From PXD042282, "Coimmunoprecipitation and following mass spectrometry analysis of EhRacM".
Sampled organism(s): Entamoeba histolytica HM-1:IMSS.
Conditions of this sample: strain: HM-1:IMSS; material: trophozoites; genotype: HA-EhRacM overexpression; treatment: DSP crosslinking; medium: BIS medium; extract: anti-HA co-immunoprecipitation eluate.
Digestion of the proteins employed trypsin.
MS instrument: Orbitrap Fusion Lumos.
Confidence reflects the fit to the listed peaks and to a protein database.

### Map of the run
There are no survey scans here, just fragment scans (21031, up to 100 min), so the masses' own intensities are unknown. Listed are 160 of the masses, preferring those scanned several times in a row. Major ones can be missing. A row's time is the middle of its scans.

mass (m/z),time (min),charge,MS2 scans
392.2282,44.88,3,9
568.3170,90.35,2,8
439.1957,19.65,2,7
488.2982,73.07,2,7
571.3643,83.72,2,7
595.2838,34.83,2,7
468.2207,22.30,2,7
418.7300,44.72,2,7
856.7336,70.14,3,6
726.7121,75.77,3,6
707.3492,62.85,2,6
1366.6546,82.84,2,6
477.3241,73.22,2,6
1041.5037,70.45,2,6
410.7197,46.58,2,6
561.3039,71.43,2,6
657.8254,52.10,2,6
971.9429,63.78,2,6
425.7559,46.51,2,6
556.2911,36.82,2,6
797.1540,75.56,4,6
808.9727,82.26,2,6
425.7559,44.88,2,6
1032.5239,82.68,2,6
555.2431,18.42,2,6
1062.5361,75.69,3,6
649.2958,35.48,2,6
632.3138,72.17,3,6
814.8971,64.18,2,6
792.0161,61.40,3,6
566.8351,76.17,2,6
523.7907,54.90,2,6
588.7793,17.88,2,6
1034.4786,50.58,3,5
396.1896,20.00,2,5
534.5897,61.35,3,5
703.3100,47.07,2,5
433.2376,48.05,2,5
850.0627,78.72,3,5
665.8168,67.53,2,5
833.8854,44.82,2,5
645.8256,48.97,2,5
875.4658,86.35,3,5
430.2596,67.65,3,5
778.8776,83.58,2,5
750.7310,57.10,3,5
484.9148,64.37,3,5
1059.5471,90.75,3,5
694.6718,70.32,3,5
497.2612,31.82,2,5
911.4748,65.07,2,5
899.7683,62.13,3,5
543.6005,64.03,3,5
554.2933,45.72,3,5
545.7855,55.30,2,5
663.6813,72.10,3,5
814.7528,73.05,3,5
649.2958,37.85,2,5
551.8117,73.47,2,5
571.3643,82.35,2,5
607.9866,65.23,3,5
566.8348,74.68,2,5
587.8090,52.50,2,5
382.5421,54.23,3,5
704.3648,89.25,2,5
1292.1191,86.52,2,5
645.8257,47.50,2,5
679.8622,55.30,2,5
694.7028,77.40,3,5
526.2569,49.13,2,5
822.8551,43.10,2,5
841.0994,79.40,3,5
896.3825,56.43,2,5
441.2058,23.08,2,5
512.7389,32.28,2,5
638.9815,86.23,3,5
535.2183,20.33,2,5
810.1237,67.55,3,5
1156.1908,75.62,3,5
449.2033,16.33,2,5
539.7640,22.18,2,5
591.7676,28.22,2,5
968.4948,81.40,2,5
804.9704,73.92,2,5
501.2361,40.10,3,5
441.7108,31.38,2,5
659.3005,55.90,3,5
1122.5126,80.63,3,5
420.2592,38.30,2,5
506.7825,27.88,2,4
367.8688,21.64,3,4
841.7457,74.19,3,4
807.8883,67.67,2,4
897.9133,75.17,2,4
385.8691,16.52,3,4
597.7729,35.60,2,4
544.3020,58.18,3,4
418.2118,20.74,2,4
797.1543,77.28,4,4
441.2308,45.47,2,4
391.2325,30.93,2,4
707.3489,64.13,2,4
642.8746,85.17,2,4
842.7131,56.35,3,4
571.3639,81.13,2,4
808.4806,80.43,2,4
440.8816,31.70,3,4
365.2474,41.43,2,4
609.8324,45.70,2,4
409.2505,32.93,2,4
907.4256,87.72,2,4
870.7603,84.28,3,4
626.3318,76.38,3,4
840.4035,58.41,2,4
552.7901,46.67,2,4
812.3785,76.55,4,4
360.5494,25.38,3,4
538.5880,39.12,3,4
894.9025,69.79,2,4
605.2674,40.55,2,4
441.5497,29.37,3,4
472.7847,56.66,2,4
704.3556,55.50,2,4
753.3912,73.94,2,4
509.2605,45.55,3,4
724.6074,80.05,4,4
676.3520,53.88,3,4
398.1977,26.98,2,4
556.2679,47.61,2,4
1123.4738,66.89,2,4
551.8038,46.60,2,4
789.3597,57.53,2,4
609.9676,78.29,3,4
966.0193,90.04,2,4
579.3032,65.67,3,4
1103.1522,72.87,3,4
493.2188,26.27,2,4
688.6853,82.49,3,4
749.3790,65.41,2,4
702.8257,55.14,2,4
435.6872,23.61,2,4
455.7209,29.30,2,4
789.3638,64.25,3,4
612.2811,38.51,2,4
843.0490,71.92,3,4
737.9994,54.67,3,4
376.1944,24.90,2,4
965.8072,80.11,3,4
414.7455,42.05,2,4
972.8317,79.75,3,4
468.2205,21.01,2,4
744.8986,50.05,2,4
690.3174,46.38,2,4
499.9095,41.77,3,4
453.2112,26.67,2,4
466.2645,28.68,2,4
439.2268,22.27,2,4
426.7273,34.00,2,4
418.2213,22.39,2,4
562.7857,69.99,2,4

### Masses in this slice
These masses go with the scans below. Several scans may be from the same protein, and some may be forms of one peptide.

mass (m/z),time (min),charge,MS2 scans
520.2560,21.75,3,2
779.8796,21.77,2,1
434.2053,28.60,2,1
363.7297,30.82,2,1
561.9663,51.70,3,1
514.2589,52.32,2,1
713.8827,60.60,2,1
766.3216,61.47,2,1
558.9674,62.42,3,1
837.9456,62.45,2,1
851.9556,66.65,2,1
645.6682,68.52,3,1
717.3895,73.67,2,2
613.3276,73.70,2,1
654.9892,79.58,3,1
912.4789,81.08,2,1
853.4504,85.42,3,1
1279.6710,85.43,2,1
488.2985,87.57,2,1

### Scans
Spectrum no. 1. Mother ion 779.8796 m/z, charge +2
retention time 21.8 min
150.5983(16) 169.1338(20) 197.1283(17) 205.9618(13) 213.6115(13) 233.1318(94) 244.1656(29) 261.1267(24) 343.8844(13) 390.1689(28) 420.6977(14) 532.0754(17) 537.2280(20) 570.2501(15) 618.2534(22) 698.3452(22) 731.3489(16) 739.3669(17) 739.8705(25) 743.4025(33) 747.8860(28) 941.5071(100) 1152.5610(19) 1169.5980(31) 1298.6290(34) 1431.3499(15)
Proposed peptide: M[+15.9949]IENNPTGAQDKPK (high, 90%)
Annotated peaks:
150.5983(16)(?) 169.1338(20)(?) 197.1283(17)(b2-CH4SO) 205.9618(13)(?) 213.6115(13)(?) 233.1318(94)(a2) 244.1656(29)(y2) 261.1267(24)(b2) 343.8844(13)(?) 390.1689(28)(b3) 420.6977(14)(?) 532.0754(17)(?) 537.2280(20)(?) 570.2501(15)(int(PTGAQD)) 618.2534(22)(b5) 698.3452(22)(?) 731.3489(16)(?) 739.3669(17)(?) 739.8705(25)(?) 743.4025(33)(y7) 747.8860(28)(precursor-CH4SO 2+) 941.5071(100)(y9) 1152.5610(19)(y11-NH3) 1169.5980(31)(y11) 1298.6290(34)(y12) 1431.3499(15)(?)

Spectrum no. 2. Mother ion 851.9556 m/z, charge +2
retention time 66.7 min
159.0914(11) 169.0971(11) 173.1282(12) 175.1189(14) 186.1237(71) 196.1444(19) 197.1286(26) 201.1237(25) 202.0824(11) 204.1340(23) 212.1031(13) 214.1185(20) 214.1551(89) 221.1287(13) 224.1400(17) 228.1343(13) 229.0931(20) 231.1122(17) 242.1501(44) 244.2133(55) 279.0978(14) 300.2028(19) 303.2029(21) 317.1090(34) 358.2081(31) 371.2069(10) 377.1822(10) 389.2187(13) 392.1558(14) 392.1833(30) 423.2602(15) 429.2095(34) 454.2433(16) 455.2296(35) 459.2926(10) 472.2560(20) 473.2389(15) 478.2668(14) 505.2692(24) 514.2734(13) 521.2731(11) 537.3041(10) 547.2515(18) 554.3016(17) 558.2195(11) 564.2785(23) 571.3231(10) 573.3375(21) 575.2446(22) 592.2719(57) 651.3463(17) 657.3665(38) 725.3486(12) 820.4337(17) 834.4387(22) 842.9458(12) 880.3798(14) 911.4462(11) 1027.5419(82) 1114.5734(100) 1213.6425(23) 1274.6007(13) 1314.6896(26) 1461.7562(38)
Proposed peptide: QIFTVSPEEVNGVVGK (very high, 99%)
Annotated peaks:
159.0914(11)(?) 169.0971(11)(?) 173.1282(12)(?) 175.1189(14)(?) 186.1237(71)(y2-H2O) 196.1444(19)(?) 197.1286(26)(?) 201.1237(25)(?) 202.0824(11)(?) 204.1340(23)(y2) 212.1031(13)(?) 214.1185(20)(?) 214.1551(89)(a2) 221.1287(13)(?) 224.1400(17)(b2-H2O) 228.1343(13)(?) 229.0931(20)(?) 231.1122(17)(?) 242.1501(44)(b2) 244.2133(55)(?) 279.0978(14)(?) 300.2028(19)(?) 303.2029(21)(y3) 317.1090(34)(?) 358.2081(31)(?) 371.2069(10)(b3-H2O) 377.1822(10)(?) 389.2187(13)(b3) 392.1558(14)(?) 392.1833(30)(?) 423.2602(15)(?) 429.2095(34)(?) 454.2433(16)(?) 455.2296(35)(?) 459.2926(10)(y5) 472.2560(20)(b4-H2O) 473.2389(15)(b4-NH3) 478.2668(14)(?) 505.2692(24)(y10-H2O 2+) 514.2734(13)(y10 2+) 521.2731(11)(?) 537.3041(10)(?) 547.2515(18)(?) 554.3016(17)(?) 558.2195(11)(?) 564.2785(23)(?) 571.3231(10)(b5-H2O) 573.3375(21)(y6) 575.2446(22)(?) 592.2719(57)(?) 651.3463(17)(?) 657.3665(38)(?) 725.3486(12)(?) 820.4337(17)(?) 834.4387(22)(?) 842.9458(12)(precursor-H2O 2+) 880.3798(14)(?) 911.4462(11)(?) 1027.5419(82)(y10) 1114.5734(100)(y11) 1213.6425(23)(y12) 1274.6007(13)(?) 1314.6896(26)(y13) 1461.7562(38)(y14)

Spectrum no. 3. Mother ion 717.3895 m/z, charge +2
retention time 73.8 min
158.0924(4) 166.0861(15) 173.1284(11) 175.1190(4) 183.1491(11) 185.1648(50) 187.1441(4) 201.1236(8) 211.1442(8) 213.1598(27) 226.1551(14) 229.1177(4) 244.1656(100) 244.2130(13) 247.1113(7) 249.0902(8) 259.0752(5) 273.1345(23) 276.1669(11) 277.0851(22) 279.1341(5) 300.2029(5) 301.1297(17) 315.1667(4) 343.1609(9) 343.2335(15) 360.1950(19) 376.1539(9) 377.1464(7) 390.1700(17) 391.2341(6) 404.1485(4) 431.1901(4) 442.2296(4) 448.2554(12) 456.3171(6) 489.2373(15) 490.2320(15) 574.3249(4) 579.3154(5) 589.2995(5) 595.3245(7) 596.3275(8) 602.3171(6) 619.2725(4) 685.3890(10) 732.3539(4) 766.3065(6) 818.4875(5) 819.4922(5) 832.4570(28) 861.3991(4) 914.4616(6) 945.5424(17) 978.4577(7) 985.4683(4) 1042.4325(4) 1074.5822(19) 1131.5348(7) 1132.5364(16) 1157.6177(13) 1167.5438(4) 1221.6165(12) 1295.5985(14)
Proposed peptide: IVM[+15.9949]ELFNDIVPK (very high, 99%)
Annotated peaks:
158.0924(4)(?) 166.0861(15)(?) 173.1284(11)(?) 175.1190(4)(?) 183.1491(11)(?) 185.1648(50)(a2) 187.1441(4)(?) 201.1236(8)(int(DI-CO)) 211.1442(8)(?) 213.1598(27)(b2) 226.1551(14)(y2-H2O) 229.1177(4)(int(DI)) 244.1656(100)(y2) 244.2130(13)(?) 247.1113(7)(int(VM[+15.9949])) 249.0902(8)(int(M[+15.9949]E-CO)) 259.0752(5)(int(M[+15.9949]E-H2O)) 273.1345(23)(?) 276.1669(11)(?) 277.0851(22)(int(M[+15.9949]E)) 279.1341(5)(?) 300.2029(5)(?) 301.1297(17)(?) 315.1667(4)(?) 343.1609(9)(int(NDI)) 343.2335(15)(y3) 360.1950(19)(b3) 376.1539(9)(int(VM[+15.9949]E)) 377.1464(7)(int(FND)) 390.1700(17)(int(M[+15.9949]EL)) 391.2341(6)(?) 404.1485(4)(?) 431.1901(4)(?) 442.2296(4)(int(NDIV)) 448.2554(12)(?) 456.3171(6)(y4) 489.2373(15)(b4) 490.2320(15)(int(LFND)) 574.3249(4)(a5) 579.3154(5)(?) 589.2995(5)(?) 595.3245(7)(?) 596.3275(8)(?) 602.3171(6)(b5) 619.2725(4)(?) 685.3890(10)(y6) 732.3539(4)(?) 766.3065(6)(?) 818.4875(5)(?) 819.4922(5)(?) 832.4570(28)(y7) 861.3991(4)(?) 914.4616(6)(b8-CH4SO) 945.5424(17)(y8) 978.4577(7)(b8) 985.4683(4)(?) 1042.4325(4)(?) 1074.5822(19)(y9) 1131.5348(7)(?) 1132.5364(16)(?) 1157.6177(13)(y10-CH4SO) 1167.5438(4)(?) 1221.6165(12)(y10) 1295.5985(14)(?)

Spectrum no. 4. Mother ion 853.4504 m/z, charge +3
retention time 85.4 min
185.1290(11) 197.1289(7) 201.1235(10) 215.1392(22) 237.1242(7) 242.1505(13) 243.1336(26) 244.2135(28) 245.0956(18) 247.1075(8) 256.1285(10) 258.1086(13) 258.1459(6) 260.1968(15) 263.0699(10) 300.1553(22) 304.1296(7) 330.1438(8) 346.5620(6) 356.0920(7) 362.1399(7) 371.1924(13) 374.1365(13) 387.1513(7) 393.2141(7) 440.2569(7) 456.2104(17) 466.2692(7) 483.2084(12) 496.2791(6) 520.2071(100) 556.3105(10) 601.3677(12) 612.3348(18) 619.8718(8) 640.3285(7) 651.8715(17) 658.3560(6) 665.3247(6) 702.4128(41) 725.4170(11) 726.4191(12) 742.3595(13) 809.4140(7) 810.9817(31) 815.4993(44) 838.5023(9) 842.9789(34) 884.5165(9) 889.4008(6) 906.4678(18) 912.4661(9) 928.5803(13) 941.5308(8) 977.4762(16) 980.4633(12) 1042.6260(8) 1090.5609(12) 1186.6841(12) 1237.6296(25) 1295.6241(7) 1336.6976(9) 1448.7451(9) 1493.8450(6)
Proposed peptide: ELLQEEIGVVDM[+15.9949]SGNIITNNIIK (very high, 99%)
Annotated peaks:
185.1290(11)(?) 197.1289(7)(?) 201.1235(10)(?) 215.1392(22)(a2) 237.1242(7)(?) 242.1505(13)(?) 243.1336(26)(b2) 244.2135(28)(?) 245.0956(18)(?) 247.1075(8)(?) 256.1285(10)(?) 258.1086(13)(?) 258.1459(6)(?) 260.1968(15)(y2) 263.0699(10)(?) 300.1553(22)(int(EIG)) 304.1296(7)(?) 330.1438(8)(?) 346.5620(6)(?) 356.0920(7)(?) 362.1399(7)(int(VDM[+15.9949])) 371.1924(13)(int(LQE)) 374.1365(13)(?) 387.1513(7)(int(QEE)) 393.2141(7)(?) 440.2569(7)(?) 456.2104(17)(?) 466.2692(7)(b4-H2O) 483.2084(12)(?) 496.2791(6)(?) 520.2071(100)(?) 556.3105(10)(?) 601.3677(12)(y5) 612.3348(18)(?) 619.8718(8)(?) 640.3285(7)(?) 651.8715(17)(?) 658.3560(6)(y12-H2O 2+) 665.3247(6)(?) 702.4128(41)(y6) 725.4170(11)(?) 726.4191(12)(?) 742.3595(13)(b6) 809.4140(7)(?) 810.9817(31)(?) 815.4993(44)(y7) 838.5023(9)(?) 842.9789(34)(?) 884.5165(9)(?) 889.4008(6)(?) 906.4678(18)(?) 912.4661(9)(b8) 928.5803(13)(y8) 941.5308(8)(?) 977.4762(16)(?) 980.4633(12)(?) 1042.6260(8)(y9) 1090.5609(12)(?) 1186.6841(12)(y11) 1237.6296(25)(?) 1295.6241(7)(?) 1336.6976(9)(?) 1448.7451(9)(y13) 1493.8450(6)(?)

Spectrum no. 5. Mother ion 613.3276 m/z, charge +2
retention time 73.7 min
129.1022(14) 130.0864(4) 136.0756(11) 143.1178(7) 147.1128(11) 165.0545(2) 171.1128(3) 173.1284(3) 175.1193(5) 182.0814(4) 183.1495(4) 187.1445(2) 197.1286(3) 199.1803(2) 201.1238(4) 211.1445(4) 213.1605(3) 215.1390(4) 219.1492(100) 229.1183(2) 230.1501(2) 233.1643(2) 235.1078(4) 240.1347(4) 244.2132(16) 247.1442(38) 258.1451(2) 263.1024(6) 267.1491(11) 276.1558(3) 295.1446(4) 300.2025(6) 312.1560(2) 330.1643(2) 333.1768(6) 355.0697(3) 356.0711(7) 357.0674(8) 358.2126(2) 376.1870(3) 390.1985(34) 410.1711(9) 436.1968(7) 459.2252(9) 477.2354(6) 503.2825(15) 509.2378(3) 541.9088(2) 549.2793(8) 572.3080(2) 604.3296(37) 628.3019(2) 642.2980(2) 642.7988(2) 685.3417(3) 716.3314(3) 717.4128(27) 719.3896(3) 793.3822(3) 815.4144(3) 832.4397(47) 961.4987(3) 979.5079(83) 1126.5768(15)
Proposed peptide: VFFDITIGGEK (very high, 99%)
Annotated peaks:
129.1022(14)(y1-H2O) 130.0864(4)(y1-NH3) 136.0756(11)(?) 143.1178(7)(int(IG-CO)) 147.1128(11)(y1) 165.0545(2)(?) 171.1128(3)(int(IG)) 173.1284(3)(?) 175.1193(5)(?) 182.0814(4)(?) 183.1495(4)(?) 187.1445(2)(int(IT-CO)) 197.1286(3)(int(IT-H2O)) 199.1803(2)(?) 201.1238(4)(int(DI-CO)) 211.1445(4)(?) 213.1605(3)(?) 215.1390(4)(int(IT)) 219.1492(100)(a2) 229.1183(2)(int(DI)) 230.1501(2)(?) 233.1643(2)(?) 235.1078(4)(int(FD-CO)) 240.1347(4)(?) 244.2132(16)(?) 247.1442(38)(b2) 258.1451(2)(y2-H2O) 263.1024(6)(int(FD)) 267.1491(11)(int(FF-CO)) 276.1558(3)(y2) 295.1446(4)(int(FF)) 300.2025(6)(?) 312.1560(2)(int(DIT-H2O)) 330.1643(2)(int(DIT)) 333.1768(6)(y3) 355.0697(3)(?) 356.0711(7)(?) 357.0674(8)(?) 358.2126(2)(?) 376.1870(3)(int(FDI)) 390.1985(34)(y4) 410.1711(9)(int(FFD)) 436.1968(7)(?) 459.2252(9)(?) 477.2354(6)(int(FDIT)) 503.2825(15)(y5) 509.2378(3)(b4) 541.9088(2)(?) 549.2793(8)(?) 572.3080(2)(?) 604.3296(37)(y6) 628.3019(2)(?) 642.2980(2)(?) 642.7988(2)(?) 685.3417(3)(?) 716.3314(3)(?) 717.4128(27)(y7) 719.3896(3)(?) 793.3822(3)(?) 815.4144(3)(y8-NH3) 832.4397(47)(y8) 961.4987(3)(y9-H2O) 979.5079(83)(y9) 1126.5768(15)(y10)

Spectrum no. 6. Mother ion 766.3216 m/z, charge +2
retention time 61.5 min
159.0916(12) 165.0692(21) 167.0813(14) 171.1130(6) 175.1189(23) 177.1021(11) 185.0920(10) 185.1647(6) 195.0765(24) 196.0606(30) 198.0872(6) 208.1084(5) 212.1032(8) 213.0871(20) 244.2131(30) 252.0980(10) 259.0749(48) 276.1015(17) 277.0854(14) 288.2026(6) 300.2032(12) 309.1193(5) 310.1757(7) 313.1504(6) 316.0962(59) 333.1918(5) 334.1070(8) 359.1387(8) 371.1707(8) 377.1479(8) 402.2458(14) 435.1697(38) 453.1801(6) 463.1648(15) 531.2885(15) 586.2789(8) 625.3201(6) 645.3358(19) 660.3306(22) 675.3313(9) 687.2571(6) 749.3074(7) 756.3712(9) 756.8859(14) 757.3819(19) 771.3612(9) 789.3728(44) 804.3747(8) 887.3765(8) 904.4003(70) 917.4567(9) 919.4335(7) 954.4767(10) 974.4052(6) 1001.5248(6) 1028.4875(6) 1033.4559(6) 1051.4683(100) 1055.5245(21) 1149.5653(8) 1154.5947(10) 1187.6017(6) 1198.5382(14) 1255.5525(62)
Proposed peptide: EM[+15.9949]GFFDEEENLR (very high, 99%)
Annotated peaks:
159.0916(12)(?) 165.0692(21)(?) 167.0813(14)(?) 171.1130(6)(?) 175.1189(23)(y1) 177.1021(11)(?) 185.0920(10)(?) 185.1647(6)(?) 195.0765(24)(?) 196.0606(30)(?) 198.0872(6)(?) 208.1084(5)(?) 212.1032(8)(?) 213.0871(20)(b2-CH4SO) 244.2131(30)(?) 252.0980(10)(?) 259.0749(48)(b2-H2O) 276.1015(17)(?) 277.0854(14)(b2) 288.2026(6)(y2) 300.2032(12)(?) 309.1193(5)(?) 310.1757(7)(?) 313.1504(6)(?) 316.0962(59)(b3-H2O) 333.1918(5)(?) 334.1070(8)(b3) 359.1387(8)(?) 371.1707(8)(?) 377.1479(8)(?) 402.2458(14)(y3) 435.1697(38)(?) 453.1801(6)(?) 463.1648(15)(b4-H2O) 531.2885(15)(y4) 586.2789(8)(?) 625.3201(6)(?) 645.3358(19)(?) 660.3306(22)(y5) 675.3313(9)(?) 687.2571(6)(?) 749.3074(7)(?) 756.3712(9)(?) 756.8859(14)(?) 757.3819(19)(?) 771.3612(9)(y6-H2O) 789.3728(44)(y6) 804.3747(8)(?) 887.3765(8)(y7-NH3) 904.4003(70)(y7) 917.4567(9)(?) 919.4335(7)(?) 954.4767(10)(?) 974.4052(6)(?) 1001.5248(6)(?) 1028.4875(6)(?) 1033.4559(6)(y8-H2O) 1051.4683(100)(y8) 1055.5245(21)(?) 1149.5653(8)(?) 1154.5947(10)(?) 1187.6017(6)(?) 1198.5382(14)(y9) 1255.5525(62)(y10)
Likely interfering peptide: M[+15.9949]QTVTSEIDSIYK, 2+, precursor 765.87. Ions: b2 276.1015; y2 310.1757; b3 377.1479; y5 625.3201; y8 954.4767; y9 1055.5245; y10 1154.5947

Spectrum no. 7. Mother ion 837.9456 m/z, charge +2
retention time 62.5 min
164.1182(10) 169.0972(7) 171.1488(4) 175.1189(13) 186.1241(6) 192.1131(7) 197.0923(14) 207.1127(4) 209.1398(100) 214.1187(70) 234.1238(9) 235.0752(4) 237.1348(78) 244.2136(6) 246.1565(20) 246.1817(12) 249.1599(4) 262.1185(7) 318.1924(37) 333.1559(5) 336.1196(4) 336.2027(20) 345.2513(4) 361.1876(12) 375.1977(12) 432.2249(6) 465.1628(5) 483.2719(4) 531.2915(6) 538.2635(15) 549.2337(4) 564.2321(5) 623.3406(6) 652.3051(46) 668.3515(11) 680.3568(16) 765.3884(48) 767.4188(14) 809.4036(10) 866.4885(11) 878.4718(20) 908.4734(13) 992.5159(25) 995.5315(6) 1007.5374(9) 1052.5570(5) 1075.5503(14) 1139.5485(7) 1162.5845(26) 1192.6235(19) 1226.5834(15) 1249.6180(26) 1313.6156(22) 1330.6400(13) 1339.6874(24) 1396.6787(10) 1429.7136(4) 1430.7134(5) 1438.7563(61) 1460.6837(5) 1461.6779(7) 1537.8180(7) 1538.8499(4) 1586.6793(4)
Proposed peptide: HVVFGQVVEGYDVVK (very high, 99%)
Annotated peaks:
164.1182(10)(?) 169.0972(7)(?) 171.1488(4)(?) 175.1189(13)(?) 186.1241(6)(?) 192.1131(7)(?) 197.0923(14)(?) 207.1127(4)(?) 209.1398(100)(a2) 214.1187(70)(?) 234.1238(9)(?) 235.0752(4)(?) 237.1348(78)(b2) 244.2136(6)(?) 246.1565(20)(?) 246.1817(12)(y2) 249.1599(4)(?) 262.1185(7)(?) 318.1924(37)(b3-H2O) 333.1559(5)(int(FGQ)) 336.1196(4)(int(GYD)) 336.2027(20)(b3) 345.2513(4)(y3) 361.1876(12)(?) 375.1977(12)(?) 432.2249(6)(int(VFGQ)) 465.1628(5)(int(EGYD)) 483.2719(4)(b4) 531.2915(6)(?) 538.2635(15)(?) 549.2337(4)(?) 564.2321(5)(?) 623.3406(6)(y5) 652.3051(46)(?) 668.3515(11)(b6) 680.3568(16)(y6) 765.3884(48)(?) 767.4188(14)(b7) 809.4036(10)(y7) 866.4885(11)(b8) 878.4718(20)(?) 908.4734(13)(y8) 992.5159(25)(?) 995.5315(6)(b9) 1007.5374(9)(y9) 1052.5570(5)(b10) 1075.5503(14)(?) 1139.5485(7)(?) 1162.5845(26)(?) 1192.6235(19)(y11) 1226.5834(15)(?) 1249.6180(26)(?) 1313.6156(22)(b12-NH3) 1330.6400(13)(b12) 1339.6874(24)(y12) 1396.6787(10)(?) 1429.7136(4)(b13) 1430.7134(5)(b13 13C) 1438.7563(61)(y13) 1460.6837(5)(?) 1461.6779(7)(?) 1537.8180(7)(y14) 1538.8499(4)(?) 1586.6793(4)(?)

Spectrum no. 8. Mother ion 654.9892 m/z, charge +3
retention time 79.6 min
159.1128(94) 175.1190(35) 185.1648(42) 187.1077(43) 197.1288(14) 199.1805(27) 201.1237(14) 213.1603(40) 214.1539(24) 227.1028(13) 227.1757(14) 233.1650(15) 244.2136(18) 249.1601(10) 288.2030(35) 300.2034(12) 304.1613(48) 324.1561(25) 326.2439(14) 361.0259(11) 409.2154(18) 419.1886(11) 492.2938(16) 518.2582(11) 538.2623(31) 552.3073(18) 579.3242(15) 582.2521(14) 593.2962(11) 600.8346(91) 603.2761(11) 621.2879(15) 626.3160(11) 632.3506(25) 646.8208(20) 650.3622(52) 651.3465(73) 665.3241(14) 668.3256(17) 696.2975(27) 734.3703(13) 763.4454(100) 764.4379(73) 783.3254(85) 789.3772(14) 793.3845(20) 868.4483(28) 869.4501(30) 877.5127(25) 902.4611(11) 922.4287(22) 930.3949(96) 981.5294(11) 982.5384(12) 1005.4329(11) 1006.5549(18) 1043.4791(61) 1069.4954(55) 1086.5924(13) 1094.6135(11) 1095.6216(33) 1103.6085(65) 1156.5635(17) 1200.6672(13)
Proposed peptide: SVIGTGEYILFSNYDER (very high, 99%)
Annotated peaks:
159.1128(94)(a2) 175.1190(35)(y1) 185.1648(42)(?) 187.1077(43)(b2) 197.1288(14)(?) 199.1805(27)(?) 201.1237(14)(?) 213.1603(40)(?) 214.1539(24)(?) 227.1028(13)(?) 227.1757(14)(?) 233.1650(15)(?) 244.2136(18)(?) 249.1601(10)(?) 288.2030(35)(?) 300.2034(12)(?) 304.1613(48)(y2) 324.1561(25)(?) 326.2439(14)(?) 361.0259(11)(?) 409.2154(18)(?) 419.1886(11)(y3) 492.2938(16)(?) 518.2582(11)(?) 538.2623(31)(?) 552.3073(18)(?) 579.3242(15)(?) 582.2521(14)(y4) 593.2962(11)(?) 600.8346(91)(?) 603.2761(11)(?) 621.2879(15)(?) 626.3160(11)(b7-H2O) 632.3506(25)(?) 646.8208(20)(?) 650.3622(52)(?) 651.3465(73)(?) 665.3241(14)(?) 668.3256(17)(?) 696.2975(27)(y5) 734.3703(13)(?) 763.4454(100)(?) 764.4379(73)(?) 783.3254(85)(y6) 789.3772(14)(b8-H2O) 793.3845(20)(?) 868.4483(28)(?) 869.4501(30)(?) 877.5127(25)(?) 902.4611(11)(b9-H2O) 922.4287(22)(?) 930.3949(96)(y7) 981.5294(11)(?) 982.5384(12)(?) 1005.4329(11)(?) 1006.5549(18)(?) 1043.4791(61)(y8) 1069.4954(55)(?) 1086.5924(13)(?) 1094.6135(11)(?) 1095.6216(33)(?) 1103.6085(65)(?) 1156.5635(17)(y9) 1200.6672(13)(?)

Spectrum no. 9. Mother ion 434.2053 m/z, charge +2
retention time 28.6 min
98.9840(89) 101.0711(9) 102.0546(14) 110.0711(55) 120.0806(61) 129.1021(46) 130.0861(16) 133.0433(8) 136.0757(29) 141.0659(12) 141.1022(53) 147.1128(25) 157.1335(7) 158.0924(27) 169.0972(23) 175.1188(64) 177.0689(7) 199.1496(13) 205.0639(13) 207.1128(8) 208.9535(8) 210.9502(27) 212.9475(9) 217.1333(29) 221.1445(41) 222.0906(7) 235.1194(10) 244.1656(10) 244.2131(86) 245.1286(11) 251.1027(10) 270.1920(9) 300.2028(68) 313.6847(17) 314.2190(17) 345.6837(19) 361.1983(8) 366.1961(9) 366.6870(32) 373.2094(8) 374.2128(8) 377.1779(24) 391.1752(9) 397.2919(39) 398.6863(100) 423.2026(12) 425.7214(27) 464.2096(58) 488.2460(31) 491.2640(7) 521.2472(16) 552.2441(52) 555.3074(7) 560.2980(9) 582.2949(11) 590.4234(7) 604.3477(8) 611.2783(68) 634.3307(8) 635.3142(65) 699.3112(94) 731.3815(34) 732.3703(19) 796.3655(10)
Proposed peptide: APFEM[+15.9949]TR (very high, 99%)
Annotated peaks:
98.9840(89)(?) 101.0711(9)(?) 102.0546(14)(immonium E) 110.0711(55)(?) 120.0806(61)(immonium F) 129.1021(46)(?) 130.0861(16)(?) 133.0433(8)(?) 136.0757(29)(?) 141.0659(12)(?) 141.1022(53)(a2) 147.1128(25)(?) 157.1335(7)(?) 158.0924(27)(y1-NH3) 169.0972(23)(b2) 175.1188(64)(y1) 177.0689(7)(?) 199.1496(13)(?) 205.0639(13)(?) 207.1128(8)(?) 208.9535(8)(?) 210.9502(27)(?) 212.9475(9)(?) 217.1333(29)(?) 221.1445(41)(?) 222.0906(7)(?) 235.1194(10)(?) 244.1656(10)(?) 244.2131(86)(?) 245.1286(11)(?) 251.1027(10)(?) 270.1920(9)(?) 300.2028(68)(?) 313.6847(17)(?) 314.2190(17)(?) 345.6837(19)(?) 361.1983(8)(?) 366.1961(9)(?) 366.6870(32)(y6-CH4SO 2+) 373.2094(8)(?) 374.2128(8)(?) 377.1779(24)(?) 391.1752(9)(?) 397.2919(39)(?) 398.6863(100)(y6 2+) 423.2026(12)(y3) 425.7214(27)(?) 464.2096(58)(?) 488.2460(31)(y4-CH4SO) 491.2640(7)(?) 521.2472(16)(?) 552.2441(52)(y4) 555.3074(7)(?) 560.2980(9)(?) 582.2949(11)(?) 590.4234(7)(?) 604.3477(8)(?) 611.2783(68)(?) 634.3307(8)(?) 635.3142(65)(y5-CH4SO) 699.3112(94)(y5) 731.3815(34)(?) 732.3703(19)(y6-CH4SO) 796.3655(10)(y6)

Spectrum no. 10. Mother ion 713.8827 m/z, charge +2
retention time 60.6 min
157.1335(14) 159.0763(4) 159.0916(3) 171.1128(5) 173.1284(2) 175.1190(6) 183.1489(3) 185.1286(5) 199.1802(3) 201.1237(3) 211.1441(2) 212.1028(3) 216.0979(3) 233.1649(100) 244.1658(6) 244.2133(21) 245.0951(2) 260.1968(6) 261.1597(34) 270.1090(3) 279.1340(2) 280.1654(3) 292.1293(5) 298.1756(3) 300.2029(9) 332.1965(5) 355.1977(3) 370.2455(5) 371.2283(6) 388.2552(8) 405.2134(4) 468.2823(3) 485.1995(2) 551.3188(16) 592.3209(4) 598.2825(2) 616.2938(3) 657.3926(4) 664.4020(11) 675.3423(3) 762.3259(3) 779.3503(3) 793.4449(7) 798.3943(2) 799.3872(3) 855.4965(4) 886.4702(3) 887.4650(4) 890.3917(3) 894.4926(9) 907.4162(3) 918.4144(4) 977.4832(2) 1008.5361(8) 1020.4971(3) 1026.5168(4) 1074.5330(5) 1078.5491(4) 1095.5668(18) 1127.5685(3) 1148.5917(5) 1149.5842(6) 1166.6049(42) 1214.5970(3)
Proposed peptide: FIASNTELYQIK (very high, 99%)
Annotated peaks:
157.1335(14)(int(IA-CO)) 159.0763(4)(int(AS)) 159.0916(3)(?) 171.1128(5)(?) 173.1284(2)(?) 175.1190(6)(?) 183.1489(3)(?) 185.1286(5)(int(IA)) 199.1802(3)(?) 201.1237(3)(?) 211.1441(2)(?) 212.1028(3)(?) 216.0979(3)(int(NT)) 233.1649(100)(a2) 244.1658(6)(?) 244.2133(21)(?) 245.0951(2)(?) 260.1968(6)(y2) 261.1597(34)(b2) 270.1090(3)(?) 279.1340(2)(?) 280.1654(3)(?) 292.1293(5)(int(YQ)) 298.1756(3)(?) 300.2029(9)(?) 332.1965(5)(b3) 355.1977(3)(?) 370.2455(5)(y3-H2O) 371.2283(6)(y3-NH3) 388.2552(8)(y3) 405.2134(4)(int(LYQ)) 468.2823(3)(?) 485.1995(2)(?) 551.3188(16)(y4) 592.3209(4)(?) 598.2825(2)(?) 616.2938(3)(?) 657.3926(4)(?) 664.4020(11)(y5) 675.3423(3)(?) 762.3259(3)(?) 779.3503(3)(?) 793.4449(7)(y6) 798.3943(2)(?) 799.3872(3)(?) 855.4965(4)(?) 886.4702(3)(?) 887.4650(4)(?) 890.3917(3)(?) 894.4926(9)(y7) 907.4162(3)(?) 918.4144(4)(?) 977.4832(2)(?) 1008.5361(8)(y8) 1020.4971(3)(?) 1026.5168(4)(?) 1074.5330(5)(?) 1078.5491(4)(y9-NH3) 1095.5668(18)(y9) 1127.5685(3)(?) 1148.5917(5)(y10-H2O) 1149.5842(6)(y10-NH3) 1166.6049(42)(y10) 1214.5970(3)(?)

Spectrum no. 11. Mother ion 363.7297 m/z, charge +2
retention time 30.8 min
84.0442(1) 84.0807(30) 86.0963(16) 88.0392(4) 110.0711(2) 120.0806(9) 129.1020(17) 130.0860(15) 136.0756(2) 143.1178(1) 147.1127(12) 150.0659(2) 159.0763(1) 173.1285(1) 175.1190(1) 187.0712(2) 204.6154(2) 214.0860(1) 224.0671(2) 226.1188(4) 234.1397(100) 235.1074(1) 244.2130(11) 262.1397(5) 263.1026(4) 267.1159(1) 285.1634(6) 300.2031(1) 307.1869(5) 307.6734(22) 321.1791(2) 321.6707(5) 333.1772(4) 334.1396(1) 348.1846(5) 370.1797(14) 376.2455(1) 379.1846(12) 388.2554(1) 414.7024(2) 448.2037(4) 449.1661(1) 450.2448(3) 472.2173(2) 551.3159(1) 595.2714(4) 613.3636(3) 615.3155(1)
Proposed peptide: LPQGALK (low, 40%) / something unlisted (low, 60%)
Annotated peaks:
84.0442(1)(immonium Q-NH3) 84.0807(30)(immonium K-NH3) 86.0963(16)(immonium L/I) 88.0392(4)(?) 110.0711(2)(?) 120.0806(9)(?) 129.1020(17)(y1-H2O) 130.0860(15)(y1-NH3) 136.0756(2)(?) 143.1178(1)(?) 147.1127(12)(y1) 150.0659(2)(?) 159.0763(1)(?) 173.1285(1)(?) 175.1190(1)(?) 187.0712(2)(?) 204.6154(2)(?) 214.0860(1)(?) 224.0671(2)(?) 226.1188(4)(?) 234.1397(100)(?) 235.1074(1)(?) 244.2130(11)(?) 262.1397(5)(?) 263.1026(4)(?) 267.1159(1)(?) 285.1634(6)(?) 300.2031(1)(?) 307.1869(5)(y6 2+) 307.6734(22)(?) 321.1791(2)(?) 321.6707(5)(?) 333.1772(4)(?) 334.1396(1)(?) 348.1846(5)(?) 370.1797(14)(?) 376.2455(1)(?) 379.1846(12)(?) 388.2554(1)(y4) 414.7024(2)(?) 448.2037(4)(?) 449.1661(1)(?) 450.2448(3)(?) 472.2173(2)(?) 551.3159(1)(?) 595.2714(4)(?) 613.3636(3)(y6) 615.3155(1)(?)

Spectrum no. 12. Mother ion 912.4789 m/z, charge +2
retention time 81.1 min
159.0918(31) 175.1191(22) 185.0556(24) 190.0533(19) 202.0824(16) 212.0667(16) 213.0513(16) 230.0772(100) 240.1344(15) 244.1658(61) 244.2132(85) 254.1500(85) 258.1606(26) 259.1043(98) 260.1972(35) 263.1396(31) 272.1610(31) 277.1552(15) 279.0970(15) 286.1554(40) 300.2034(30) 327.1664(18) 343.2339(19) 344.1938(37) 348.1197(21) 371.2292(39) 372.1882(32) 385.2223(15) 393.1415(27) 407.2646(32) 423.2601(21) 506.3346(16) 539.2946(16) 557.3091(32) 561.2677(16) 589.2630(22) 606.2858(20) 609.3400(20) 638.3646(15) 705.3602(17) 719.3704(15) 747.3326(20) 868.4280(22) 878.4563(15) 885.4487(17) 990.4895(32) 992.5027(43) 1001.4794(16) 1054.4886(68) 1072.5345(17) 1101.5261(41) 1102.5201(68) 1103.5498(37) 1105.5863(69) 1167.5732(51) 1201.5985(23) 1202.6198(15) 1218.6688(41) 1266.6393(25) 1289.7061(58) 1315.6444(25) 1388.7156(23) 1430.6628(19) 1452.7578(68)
Proposed peptide: SGNIYALLNNEEVFIK (very high, 98%)
Annotated peaks:
159.0918(31)(?) 175.1191(22)(?) 185.0556(24)(?) 190.0533(19)(?) 202.0824(16)(?) 212.0667(16)(?) 213.0513(16)(?) 230.0772(100)(?) 240.1344(15)(?) 244.1658(61)(?) 244.2132(85)(?) 254.1500(85)(?) 258.1606(26)(?) 259.1043(98)(b3) 260.1972(35)(y2) 263.1396(31)(?) 272.1610(31)(?) 277.1552(15)(?) 279.0970(15)(?) 286.1554(40)(?) 300.2034(30)(?) 327.1664(18)(?) 343.2339(19)(?) 344.1938(37)(a4) 348.1197(21)(?) 371.2292(39)(?) 372.1882(32)(b4) 385.2223(15)(?) 393.1415(27)(?) 407.2646(32)(y3) 423.2601(21)(?) 506.3346(16)(y4) 539.2946(16)(?) 557.3091(32)(?) 561.2677(16)(?) 589.2630(22)(b6-NH3) 606.2858(20)(b6) 609.3400(20)(?) 638.3646(15)(?) 705.3602(17)(?) 719.3704(15)(b7) 747.3326(20)(?) 868.4280(22)(?) 878.4563(15)(y7) 885.4487(17)(?) 990.4895(32)(?) 992.5027(43)(y8) 1001.4794(16)(?) 1054.4886(68)(?) 1072.5345(17)(?) 1101.5261(41)(?) 1102.5201(68)(?) 1103.5498(37)(?) 1105.5863(69)(y9) 1167.5732(51)(?) 1201.5985(23)(?) 1202.6198(15)(?) 1218.6688(41)(y10) 1266.6393(25)(?) 1289.7061(58)(y11) 1315.6444(25)(?) 1388.7156(23)(?) 1430.6628(19)(?) 1452.7578(68)(y12)
Likely interfering peptide: DNYDNVTDFEWYLK, 2+, precursor 911.40. Ions: b2 230.0772; b3 393.1415; y3 423.2601; y4 609.3400; y6 885.4487; y8 1101.5261

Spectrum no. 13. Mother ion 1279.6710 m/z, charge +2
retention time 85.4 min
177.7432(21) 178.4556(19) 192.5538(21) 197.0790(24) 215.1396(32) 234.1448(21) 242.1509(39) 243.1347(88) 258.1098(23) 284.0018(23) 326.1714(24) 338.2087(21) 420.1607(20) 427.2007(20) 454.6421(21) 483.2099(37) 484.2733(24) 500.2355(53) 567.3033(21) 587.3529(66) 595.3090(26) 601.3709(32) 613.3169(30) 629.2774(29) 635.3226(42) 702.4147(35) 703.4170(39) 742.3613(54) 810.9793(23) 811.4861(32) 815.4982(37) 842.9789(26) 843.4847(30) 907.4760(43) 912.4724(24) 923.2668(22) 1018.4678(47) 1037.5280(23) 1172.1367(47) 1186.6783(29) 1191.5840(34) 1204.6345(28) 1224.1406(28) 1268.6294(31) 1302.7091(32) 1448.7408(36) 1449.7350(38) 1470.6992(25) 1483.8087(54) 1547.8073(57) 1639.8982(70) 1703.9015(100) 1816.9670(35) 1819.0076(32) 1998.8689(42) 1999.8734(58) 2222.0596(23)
The same neutral mass as scan 4, at another charge and at about the same time. Shared peaks include that scan's b2, b6, b8, y5, y6, y7, y11 and y13.
Proposed peptide: ELLQEEIGVVDM[+15.9949]SGNIITNNIIK (very high, 99%)
Annotated peaks:
177.7432(21)(?) 178.4556(19)(?) 192.5538(21)(?) 197.0790(24)(?) 215.1396(32)(a2) 234.1448(21)(?) 242.1509(39)(?) 243.1347(88)(b2) 258.1098(23)(?) 284.0018(23)(?) 326.1714(24)(?) 338.2087(21)(b3-H2O) 420.1607(20)(?) 427.2007(20)(?) 454.6421(21)(?) 483.2099(37)(?) 484.2733(24)(b4) 500.2355(53)(int(LQEE)) 567.3033(21)(?) 587.3529(66)(?) 595.3090(26)(b5-H2O) 601.3709(32)(y5) 613.3169(30)(b5) 629.2774(29)(?) 635.3226(42)(?) 702.4147(35)(y6) 703.4170(39)(?) 742.3613(54)(b6) 810.9793(23)(?) 811.4861(32)(?) 815.4982(37)(y7) 842.9789(26)(?) 843.4847(30)(?) 907.4760(43)(?) 912.4724(24)(b8) 923.2668(22)(?) 1018.4678(47)(?) 1037.5280(23)(?) 1172.1367(47)(?) 1186.6783(29)(y11) 1191.5840(34)(?) 1204.6345(28)(?) 1224.1406(28)(?) 1268.6294(31)(?) 1302.7091(32)(?) 1448.7408(36)(y13) 1449.7350(38)(y13 13C) 1470.6992(25)(?) 1483.8087(54)(y14-CH4SO) 1547.8073(57)(y14) 1639.8982(70)(y16-CH4SO) 1703.9015(100)(y16) 1816.9670(35)(y17) 1819.0076(32)(?) 1998.8689(42)(?) 1999.8734(58)(?) 2222.0596(23)(?)

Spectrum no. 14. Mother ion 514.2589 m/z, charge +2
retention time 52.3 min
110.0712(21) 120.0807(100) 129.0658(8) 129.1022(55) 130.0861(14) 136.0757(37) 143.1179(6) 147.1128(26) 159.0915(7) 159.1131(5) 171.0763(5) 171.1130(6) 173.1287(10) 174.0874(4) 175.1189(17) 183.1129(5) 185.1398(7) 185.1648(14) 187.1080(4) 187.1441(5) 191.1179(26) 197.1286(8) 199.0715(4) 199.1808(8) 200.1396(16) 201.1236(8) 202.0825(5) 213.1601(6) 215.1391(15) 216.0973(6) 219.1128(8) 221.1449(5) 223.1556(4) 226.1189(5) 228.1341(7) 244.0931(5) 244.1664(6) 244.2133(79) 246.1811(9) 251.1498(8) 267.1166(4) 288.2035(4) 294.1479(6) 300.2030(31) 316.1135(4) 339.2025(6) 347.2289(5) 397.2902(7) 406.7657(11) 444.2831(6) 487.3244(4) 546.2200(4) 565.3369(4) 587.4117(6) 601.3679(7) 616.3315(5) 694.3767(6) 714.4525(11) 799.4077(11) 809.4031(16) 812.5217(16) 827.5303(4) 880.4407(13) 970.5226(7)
Proposed peptide: FADEAFTVK (very high, 99%)
Annotated peaks:
110.0712(21)(?) 120.0807(100)(immonium F) 129.0658(8)(?) 129.1022(55)(y1-H2O) 130.0861(14)(y1-NH3) 136.0757(37)(?) 143.1179(6)(?) 147.1128(26)(y1) 159.0915(7)(?) 159.1131(5)(?) 171.0763(5)(?) 171.1130(6)(?) 173.1287(10)(?) 174.0874(4)(?) 175.1189(17)(?) 183.1129(5)(?) 185.1398(7)(?) 185.1648(14)(?) 187.1080(4)(?) 187.1441(5)(?) 191.1179(26)(a2) 197.1286(8)(?) 199.0715(4)(?) 199.1808(8)(?) 200.1396(16)(?) 201.1236(8)(?) 202.0825(5)(?) 213.1601(6)(?) 215.1391(15)(?) 216.0973(6)(?) 219.1128(8)(b2) 221.1449(5)(?) 223.1556(4)(?) 226.1189(5)(?) 228.1341(7)(?) 244.0931(5)(?) 244.1664(6)(?) 244.2133(79)(?) 246.1811(9)(y2) 251.1498(8)(?) 267.1166(4)(?) 288.2035(4)(?) 294.1479(6)(?) 300.2030(31)(?) 316.1135(4)(int(ADE)) 339.2025(6)(?) 347.2289(5)(y3) 397.2902(7)(?) 406.7657(11)(?) 444.2831(6)(?) 487.3244(4)(?) 546.2200(4)(?) 565.3369(4)(y5) 587.4117(6)(?) 601.3679(7)(?) 616.3315(5)(?) 694.3767(6)(y6) 714.4525(11)(?) 799.4077(11)(?) 809.4031(16)(y7) 812.5217(16)(?) 827.5303(4)(?) 880.4407(13)(y8) 970.5226(7)(?)

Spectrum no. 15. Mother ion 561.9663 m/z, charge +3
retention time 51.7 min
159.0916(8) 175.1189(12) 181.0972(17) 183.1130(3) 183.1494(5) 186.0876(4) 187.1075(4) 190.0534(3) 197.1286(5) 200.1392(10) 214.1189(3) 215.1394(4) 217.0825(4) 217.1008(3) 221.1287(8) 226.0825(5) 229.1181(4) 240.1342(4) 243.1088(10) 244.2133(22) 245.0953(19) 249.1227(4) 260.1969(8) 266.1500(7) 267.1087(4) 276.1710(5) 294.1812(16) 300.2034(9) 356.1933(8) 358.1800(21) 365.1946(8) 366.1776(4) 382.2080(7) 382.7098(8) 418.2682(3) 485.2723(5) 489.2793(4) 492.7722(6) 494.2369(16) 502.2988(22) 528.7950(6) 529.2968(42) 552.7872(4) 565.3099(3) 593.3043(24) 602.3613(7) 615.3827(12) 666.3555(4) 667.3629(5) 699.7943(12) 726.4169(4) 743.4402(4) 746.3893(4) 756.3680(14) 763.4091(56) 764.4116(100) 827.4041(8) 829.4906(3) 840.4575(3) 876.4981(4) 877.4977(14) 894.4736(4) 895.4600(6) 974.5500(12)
Proposed peptide: NLHEVYANQINQLK (very high, 99%)
Annotated peaks:
159.0916(8)(?) 175.1189(12)(?) 181.0972(17)(?) 183.1130(3)(?) 183.1494(5)(?) 186.0876(4)(?) 187.1075(4)(?) 190.0534(3)(?) 197.1286(5)(?) 200.1392(10)(a2) 214.1189(3)(?) 215.1394(4)(?) 217.0825(4)(?) 217.1008(3)(?) 221.1287(8)(?) 226.0825(5)(?) 229.1181(4)(?) 240.1342(4)(?) 243.1088(10)(?) 244.2133(22)(?) 245.0953(19)(?) 249.1227(4)(?) 260.1969(8)(y2) 266.1500(7)(?) 267.1087(4)(?) 276.1710(5)(?) 294.1812(16)(?) 300.2034(9)(?) 356.1933(8)(int(NQI)) 358.1800(21)(?) 365.1946(8)(b3) 366.1776(4)(int(HEV)) 382.2080(7)(?) 382.7098(8)(?) 418.2682(3)(?) 485.2723(5)(y4-NH3) 489.2793(4)(?) 492.7722(6)(?) 494.2369(16)(b4) 502.2988(22)(y4) 528.7950(6)(?) 529.2968(42)(?) 552.7872(4)(?) 565.3099(3)(a5) 593.3043(24)(b5) 602.3613(7)(?) 615.3827(12)(y5) 666.3555(4)(?) 667.3629(5)(?) 699.7943(12)(?) 726.4169(4)(y6-NH3) 743.4402(4)(y6) 746.3893(4)(?) 756.3680(14)(b6) 763.4091(56)(?) 764.4116(100)(?) 827.4041(8)(b7) 829.4906(3)(?) 840.4575(3)(y7-NH3) 876.4981(4)(?) 877.4977(14)(?) 894.4736(4)(?) 895.4600(6)(?) 974.5500(12)(?)
Likely interfering peptide: M[+15.9949]PLPSQYLR, 2+, precursor 560.79. Ions: y1 175.1189; b2 245.0953; b3 358.1800; y5 666.3555; y6 763.4091; y7 876.4981

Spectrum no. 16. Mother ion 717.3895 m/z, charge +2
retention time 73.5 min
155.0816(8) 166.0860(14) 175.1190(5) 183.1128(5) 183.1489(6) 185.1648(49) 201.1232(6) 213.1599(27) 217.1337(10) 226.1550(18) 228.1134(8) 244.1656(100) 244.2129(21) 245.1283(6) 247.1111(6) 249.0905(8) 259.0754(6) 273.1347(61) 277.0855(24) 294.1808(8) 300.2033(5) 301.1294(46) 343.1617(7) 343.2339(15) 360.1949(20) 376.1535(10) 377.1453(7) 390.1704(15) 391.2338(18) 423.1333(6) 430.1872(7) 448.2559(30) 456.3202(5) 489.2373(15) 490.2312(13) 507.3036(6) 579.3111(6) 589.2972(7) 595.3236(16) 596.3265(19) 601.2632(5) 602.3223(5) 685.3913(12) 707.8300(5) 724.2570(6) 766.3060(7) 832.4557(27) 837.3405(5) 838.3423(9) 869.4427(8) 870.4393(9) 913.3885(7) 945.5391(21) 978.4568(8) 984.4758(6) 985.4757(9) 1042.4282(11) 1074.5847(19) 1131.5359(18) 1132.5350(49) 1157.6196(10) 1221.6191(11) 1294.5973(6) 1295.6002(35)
The same precursor as scan 3 and at about the same time. Recurring here: that scan's y2, y3, y4, y6, y7, y8, y9 and y10.
Proposed peptide: IVM[+15.9949]ELFNDIVPK (very high, 99%)
Annotated peaks:
155.0816(8)(?) 166.0860(14)(?) 175.1190(5)(?) 183.1128(5)(?) 183.1489(6)(?) 185.1648(49)(a2) 201.1232(6)(?) 213.1599(27)(b2) 217.1337(10)(?) 226.1550(18)(y2-H2O) 228.1134(8)(?) 244.1656(100)(y2) 244.2129(21)(?) 245.1283(6)(?) 247.1111(6)(?) 249.0905(8)(?) 259.0754(6)(?) 273.1347(61)(?) 277.0855(24)(?) 294.1808(8)(?) 300.2033(5)(?) 301.1294(46)(?) 343.1617(7)(int(NDI)) 343.2339(15)(y3) 360.1949(20)(b3) 376.1535(10)(int(VM[+15.9949]E)) 377.1453(7)(int(FND)) 390.1704(15)(int(M[+15.9949]EL)) 391.2338(18)(?) 423.1333(6)(?) 430.1872(7)(?) 448.2559(30)(?) 456.3202(5)(y4) 489.2373(15)(b4) 490.2312(13)(int(LFND)) 507.3036(6)(?) 579.3111(6)(?) 589.2972(7)(?) 595.3236(16)(?) 596.3265(19)(?) 601.2632(5)(?) 602.3223(5)(b5) 685.3913(12)(y6) 707.8300(5)(?) 724.2570(6)(?) 766.3060(7)(?) 832.4557(27)(y7) 837.3405(5)(?) 838.3423(9)(?) 869.4427(8)(?) 870.4393(9)(?) 913.3885(7)(?) 945.5391(21)(y8) 978.4568(8)(b8) 984.4758(6)(?) 985.4757(9)(?) 1042.4282(11)(?) 1074.5847(19)(y9) 1131.5359(18)(?) 1132.5350(49)(?) 1157.6196(10)(y10-CH4SO) 1221.6191(11)(y10) 1294.5973(6)(?) 1295.6002(35)(?)

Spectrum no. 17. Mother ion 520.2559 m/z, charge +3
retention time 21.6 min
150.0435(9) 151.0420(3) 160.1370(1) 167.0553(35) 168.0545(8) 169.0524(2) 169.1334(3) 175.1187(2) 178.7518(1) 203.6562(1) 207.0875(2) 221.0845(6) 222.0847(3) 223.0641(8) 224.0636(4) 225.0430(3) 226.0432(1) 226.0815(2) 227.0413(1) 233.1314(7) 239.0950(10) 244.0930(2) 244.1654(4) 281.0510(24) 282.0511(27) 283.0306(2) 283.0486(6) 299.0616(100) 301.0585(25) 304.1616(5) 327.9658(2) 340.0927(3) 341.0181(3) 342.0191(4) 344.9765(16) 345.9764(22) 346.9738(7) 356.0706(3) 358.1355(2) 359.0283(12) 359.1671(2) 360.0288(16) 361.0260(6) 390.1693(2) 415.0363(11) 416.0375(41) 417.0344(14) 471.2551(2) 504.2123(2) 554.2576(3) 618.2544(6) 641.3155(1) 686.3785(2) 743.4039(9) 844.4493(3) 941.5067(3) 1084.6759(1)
Same neutral mass as scan 1, at another charge and at about the same time. The peaks in common include that scan's b3, b5, y2, y7 and y9.
Proposed peptide: M[+15.9949]IENNPTGAQDKPK (high, 90%)
Annotated peaks:
150.0435(9)(?) 151.0420(3)(?) 160.1370(1)(?) 167.0553(35)(?) 168.0545(8)(?) 169.0524(2)(?) 169.1334(3)(?) 175.1187(2)(?) 178.7518(1)(?) 203.6562(1)(?) 207.0875(2)(?) 221.0845(6)(?) 222.0847(3)(?) 223.0641(8)(?) 224.0636(4)(?) 225.0430(3)(?) 226.0432(1)(?) 226.0815(2)(?) 227.0413(1)(?) 233.1314(7)(a2) 239.0950(10)(?) 244.0930(2)(?) 244.1654(4)(y2) 281.0510(24)(?) 282.0511(27)(?) 283.0306(2)(?) 283.0486(6)(?) 299.0616(100)(?) 301.0585(25)(?) 304.1616(5)(?) 327.9658(2)(?) 340.0927(3)(?) 341.0181(3)(?) 342.0191(4)(?) 344.9765(16)(?) 345.9764(22)(?) 346.9738(7)(?) 356.0706(3)(?) 358.1355(2)(?) 359.0283(12)(?) 359.1671(2)(?) 360.0288(16)(?) 361.0260(6)(?) 390.1693(2)(b3) 415.0363(11)(?) 416.0375(41)(?) 417.0344(14)(?) 471.2551(2)(y9 2+) 504.2123(2)(b4) 554.2576(3)(b5-CH4SO) 618.2544(6)(b5) 641.3155(1)(?) 686.3785(2)(y6) 743.4039(9)(y7) 844.4493(3)(y8) 941.5067(3)(y9) 1084.6759(1)(?)

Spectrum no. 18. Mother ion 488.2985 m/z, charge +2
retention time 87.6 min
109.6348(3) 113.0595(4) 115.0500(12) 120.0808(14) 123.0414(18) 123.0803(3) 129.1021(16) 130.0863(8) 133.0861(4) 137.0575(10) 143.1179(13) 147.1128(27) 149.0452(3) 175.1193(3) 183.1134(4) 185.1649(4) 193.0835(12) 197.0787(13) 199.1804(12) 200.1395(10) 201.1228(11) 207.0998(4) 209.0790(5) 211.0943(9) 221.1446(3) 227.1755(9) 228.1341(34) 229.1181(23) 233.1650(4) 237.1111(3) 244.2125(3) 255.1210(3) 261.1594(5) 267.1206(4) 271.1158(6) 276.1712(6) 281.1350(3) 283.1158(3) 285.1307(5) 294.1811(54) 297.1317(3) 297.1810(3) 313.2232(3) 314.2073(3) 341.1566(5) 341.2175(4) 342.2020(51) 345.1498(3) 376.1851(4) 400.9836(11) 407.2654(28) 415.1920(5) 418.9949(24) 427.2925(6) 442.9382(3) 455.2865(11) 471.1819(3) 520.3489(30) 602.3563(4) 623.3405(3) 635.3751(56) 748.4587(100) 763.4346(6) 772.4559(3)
Proposed peptide: GGILDILFK (very high, 99%)
Annotated peaks:
109.6348(3)(?) 113.0595(4)(?) 115.0500(12)(b2) 120.0808(14)(immonium F) 123.0414(18)(?) 123.0803(3)(?) 129.1021(16)(y1-H2O) 130.0863(8)(y1-NH3) 133.0861(4)(?) 137.0575(10)(?) 143.1179(13)(?) 147.1128(27)(y1) 149.0452(3)(?) 175.1193(3)(?) 183.1134(4)(?) 185.1649(4)(?) 193.0835(12)(?) 197.0787(13)(?) 199.1804(12)(int(IL-CO)) 200.1395(10)(a3) 201.1228(11)(int(LD-CO)) 207.0998(4)(?) 209.0790(5)(?) 211.0943(9)(?) 221.1446(3)(?) 227.1755(9)(int(IL)) 228.1341(34)(b3) 229.1181(23)(int(LD)) 233.1650(4)(int(LF-CO)) 237.1111(3)(?) 244.2125(3)(?) 255.1210(3)(?) 261.1594(5)(int(LF)) 267.1206(4)(?) 271.1158(6)(?) 276.1712(6)(y2-H2O) 281.1350(3)(?) 283.1158(3)(?) 285.1307(5)(?) 294.1811(54)(y2) 297.1317(3)(?) 297.1810(3)(?) 313.2232(3)(a4) 314.2073(3)(?) 341.1566(5)(?) 341.2175(4)(b4) 342.2020(51)(int(ILD)) 345.1498(3)(?) 376.1851(4)(?) 400.9836(11)(?) 407.2654(28)(y3) 415.1920(5)(?) 418.9949(24)(?) 427.2925(6)(?) 442.9382(3)(?) 455.2865(11)(int(ILDI)) 471.1819(3)(?) 520.3489(30)(y4) 602.3563(4)(?) 623.3405(3)(?) 635.3751(56)(y5) 748.4587(100)(y6) 763.4346(6)(?) 772.4559(3)(?)

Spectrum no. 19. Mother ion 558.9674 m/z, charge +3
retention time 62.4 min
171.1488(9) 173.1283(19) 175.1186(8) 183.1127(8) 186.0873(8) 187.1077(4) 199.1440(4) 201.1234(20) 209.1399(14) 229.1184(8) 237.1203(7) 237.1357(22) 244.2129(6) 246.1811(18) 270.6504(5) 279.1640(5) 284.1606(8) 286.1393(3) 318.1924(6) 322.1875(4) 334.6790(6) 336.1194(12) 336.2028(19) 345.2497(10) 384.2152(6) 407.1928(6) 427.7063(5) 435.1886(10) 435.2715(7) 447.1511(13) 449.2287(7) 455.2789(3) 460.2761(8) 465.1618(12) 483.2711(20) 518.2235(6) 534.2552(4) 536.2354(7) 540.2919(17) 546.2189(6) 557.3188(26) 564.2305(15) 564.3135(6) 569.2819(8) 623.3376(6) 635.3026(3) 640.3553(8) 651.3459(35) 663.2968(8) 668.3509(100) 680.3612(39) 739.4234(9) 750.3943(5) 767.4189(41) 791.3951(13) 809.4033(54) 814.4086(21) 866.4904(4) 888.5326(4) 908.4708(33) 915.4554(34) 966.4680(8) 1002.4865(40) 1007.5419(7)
Same neutral mass as scan 7, in a different charge state and at about the same time. Recurring here: scan 7's b8, y2, y3, y5, y6, y7, y8 and y9.
Proposed peptide: HVVFGQVVEGYDVVK (very high, 99%)
Annotated peaks:
171.1488(9)(int(VV-CO)) 173.1283(19)(y3 2+) 175.1186(8)(?) 183.1127(8)(?) 186.0873(8)(int(GQ)) 187.1077(4)(?) 199.1440(4)(int(VV)) 201.1234(20)(int(VE-CO)) 209.1399(14)(a2) 229.1184(8)(int(VE)) 237.1203(7)(?) 237.1357(22)(b2) 244.2129(6)(?) 246.1811(18)(y2) 270.6504(5)(b5 2+) 279.1640(5)(?) 284.1606(8)(?) 286.1393(3)(int(VEG)) 318.1924(6)(b3-H2O) 322.1875(4)(?) 334.6790(6)(b6 2+) 336.1194(12)(int(GYD)) 336.2028(19)(b3) 345.2497(10)(y3) 384.2152(6)(b7 2+) 407.1928(6)(?) 427.7063(5)(?) 435.1886(10)(int(GYDV)) 435.2715(7)(?) 447.1511(13)(?) 449.2287(7)(?) 455.2789(3)(a4) 460.2761(8)(y4) 465.1618(12)(int(EGYD)) 483.2711(20)(b4) 518.2235(6)(?) 534.2552(4)(?) 536.2354(7)(?) 540.2919(17)(b5) 546.2189(6)(?) 557.3188(26)(?) 564.2305(15)(?) 564.3135(6)(?) 569.2819(8)(?) 623.3376(6)(y5) 635.3026(3)(?) 640.3553(8)(a6) 651.3459(35)(?) 663.2968(8)(?) 668.3509(100)(b6) 680.3612(39)(y6) 739.4234(9)(a7) 750.3943(5)(b7-NH3) 767.4189(41)(b7) 791.3951(13)(y7-H2O) 809.4033(54)(y7) 814.4086(21)(?) 866.4904(4)(b8) 888.5326(4)(?) 908.4708(33)(y8) 915.4554(34)(?) 966.4680(8)(?) 1002.4865(40)(?) 1007.5419(7)(y9)

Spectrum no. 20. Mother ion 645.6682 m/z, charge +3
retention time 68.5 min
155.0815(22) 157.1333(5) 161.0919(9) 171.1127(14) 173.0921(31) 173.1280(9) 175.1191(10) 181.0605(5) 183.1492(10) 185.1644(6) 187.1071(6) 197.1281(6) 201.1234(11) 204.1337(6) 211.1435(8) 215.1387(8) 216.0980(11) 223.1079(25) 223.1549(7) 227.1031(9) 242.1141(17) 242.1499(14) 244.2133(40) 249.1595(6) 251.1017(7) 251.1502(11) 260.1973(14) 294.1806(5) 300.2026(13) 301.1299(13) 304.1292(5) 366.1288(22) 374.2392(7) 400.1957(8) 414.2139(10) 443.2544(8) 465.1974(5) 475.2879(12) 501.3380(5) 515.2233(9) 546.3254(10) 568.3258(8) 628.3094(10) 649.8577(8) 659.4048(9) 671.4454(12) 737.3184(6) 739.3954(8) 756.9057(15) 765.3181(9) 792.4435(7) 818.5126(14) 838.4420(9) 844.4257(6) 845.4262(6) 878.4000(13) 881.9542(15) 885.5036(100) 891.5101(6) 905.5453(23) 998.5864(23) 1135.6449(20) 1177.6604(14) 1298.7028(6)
Proposed peptide: ATSYDVYHLPEIATNIK (very high, 99%)
Annotated peaks:
155.0815(22)(b2-H2O) 157.1333(5)(?) 161.0919(9)(?) 171.1127(14)(?) 173.0921(31)(b2) 173.1280(9)(?) 175.1191(10)(?) 181.0605(5)(?) 183.1492(10)(int(LP-CO)) 185.1644(6)(?) 187.1071(6)(?) 197.1281(6)(?) 201.1234(11)(?) 204.1337(6)(?) 211.1435(8)(int(LP)) 215.1387(8)(?) 216.0980(11)(int(TN)) 223.1079(25)(int(SY-CO)) 223.1549(7)(int(HL-CO)) 227.1031(9)(int(PE)) 242.1141(17)(b3-H2O) 242.1499(14)(?) 244.2133(40)(?) 249.1595(6)(?) 251.1017(7)(int(SY)) 251.1502(11)(int(HL)) 260.1973(14)(y2) 294.1806(5)(?) 300.2026(13)(?) 301.1299(13)(int(YH)) 304.1292(5)(?) 366.1288(22)(int(SYD)) 374.2392(7)(y3) 400.1957(8)(int(VYH)) 414.2139(10)(int(YHL)) 443.2544(8)(y8 2+) 465.1974(5)(int(SYDV)) 475.2879(12)(y4) 501.3380(5)(?) 515.2233(9)(int(DVYH)) 546.3254(10)(y5) 568.3258(8)(y10 2+) 628.3094(10)(?) 649.8577(8)(y11 2+) 659.4048(9)(y6) 671.4454(12)(?) 737.3184(6)(?) 739.3954(8)(?) 756.9057(15)(y13 2+) 765.3181(9)(?) 792.4435(7)(?) 818.5126(14)(?) 838.4420(9)(y14 2+) 844.4257(6)(?) 845.4262(6)(?) 878.4000(13)(?) 881.9542(15)(y15 2+) 885.5036(100)(y8) 891.5101(6)(?) 905.5453(23)(?) 998.5864(23)(y9) 1135.6449(20)(y10) 1177.6604(14)(?) 1298.7028(6)(y11)

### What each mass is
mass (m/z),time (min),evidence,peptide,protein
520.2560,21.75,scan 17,M[+15.9949]IENNPTGAQDKPK,Peptidyl-prolyl cis-trans isomerase (A0A8U0WPD6)
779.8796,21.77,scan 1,M[+15.9949]IENNPTGAQDKPK,Peptidyl-prolyl cis-trans isomerase (A0A8U0WPD6)
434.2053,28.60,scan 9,APFEM[+15.9949]TR,ER membrane protein complex subunit 1 (C4LWD8)
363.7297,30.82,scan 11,LPQGALK (only a guess),"ER membrane protein complex subunit 1 (C4LWD8), if the peptide is right"
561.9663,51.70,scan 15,NLHEVYANQINQLK,Ubiquitin-like protein (C4LUL1)
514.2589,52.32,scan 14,FADEAFTVK,Peptidyl-prolyl cis-trans isomerase (A0A8U0WPD6)
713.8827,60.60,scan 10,FIASNTELYQIK,ER membrane protein complex subunit 1 (C4LWD8)
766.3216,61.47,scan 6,EM[+15.9949]GFFDEEENLR,Ubiquitin-like protein (C4LUL1)
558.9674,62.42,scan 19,HVVFGQVVEGYDVVK,Peptidyl-prolyl cis-trans isomerase (A0A8U0WPD6)
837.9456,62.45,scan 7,HVVFGQVVEGYDVVK,Peptidyl-prolyl cis-trans isomerase (A0A8U0WPD6)
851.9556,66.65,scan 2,QIFTVSPEEVNGVVGK,ER membrane protein complex subunit 1 (C4LWD8)
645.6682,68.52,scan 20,ATSYDVYHLPEIATNIK,ER membrane protein complex subunit 1 (C4LWD8)
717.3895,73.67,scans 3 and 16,IVM[+15.9949]ELFNDIVPK,Peptidyl-prolyl cis-trans isomerase (A0A8U0WPD6)
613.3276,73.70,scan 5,VFFDITIGGEK,Peptidyl-prolyl cis-trans isomerase (A0A8U0WPD6)
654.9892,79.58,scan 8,SVIGTGEYILFSNYDER,ER membrane protein complex subunit 1 (C4LWD8)
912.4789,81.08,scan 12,SGNIYALLNNEEVFIK,ER membrane protein complex subunit 1 (C4LWD8)
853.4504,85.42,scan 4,ELLQEEIGVVDM[+15.9949]SGNIITNNIIK,ER membrane protein complex subunit 1 (C4LWD8)
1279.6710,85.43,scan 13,ELLQEEIGVVDM[+15.9949]SGNIITNNIIK,ER membrane protein complex subunit 1 (C4LWD8)
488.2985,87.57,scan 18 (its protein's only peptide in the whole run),GGILDILFK,Uncharacterized protein (C4M747) (rests on one peptide)

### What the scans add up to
- Scans 1, 3, 5, 7, 14, 16, 17 and 19: 5 peptides of Peptidyl-prolyl cis-trans isomerase (EHI_125840, A0A8U0WPD6). These scans cover residues 6-16, 20-31, 85-93 and 128-156 of its 167 residues.
- Scans 2, 4, 8, 9, 10, 12, 13 and 20: 7 peptides of ER membrane protein complex subunit 1 (EHI_096250, C4LWD8). These scans cover residues 236-268, 278-300, 334-345, 359-374, 457-473 and 519-525 of its 622 residues. Scan 11 may belong here too.
- Scans 6 and 15: 2 peptides of Ubiquitin-like protein (EHI_022980, C4LUL1). These scans cover residues 280-305 of its 327 residues.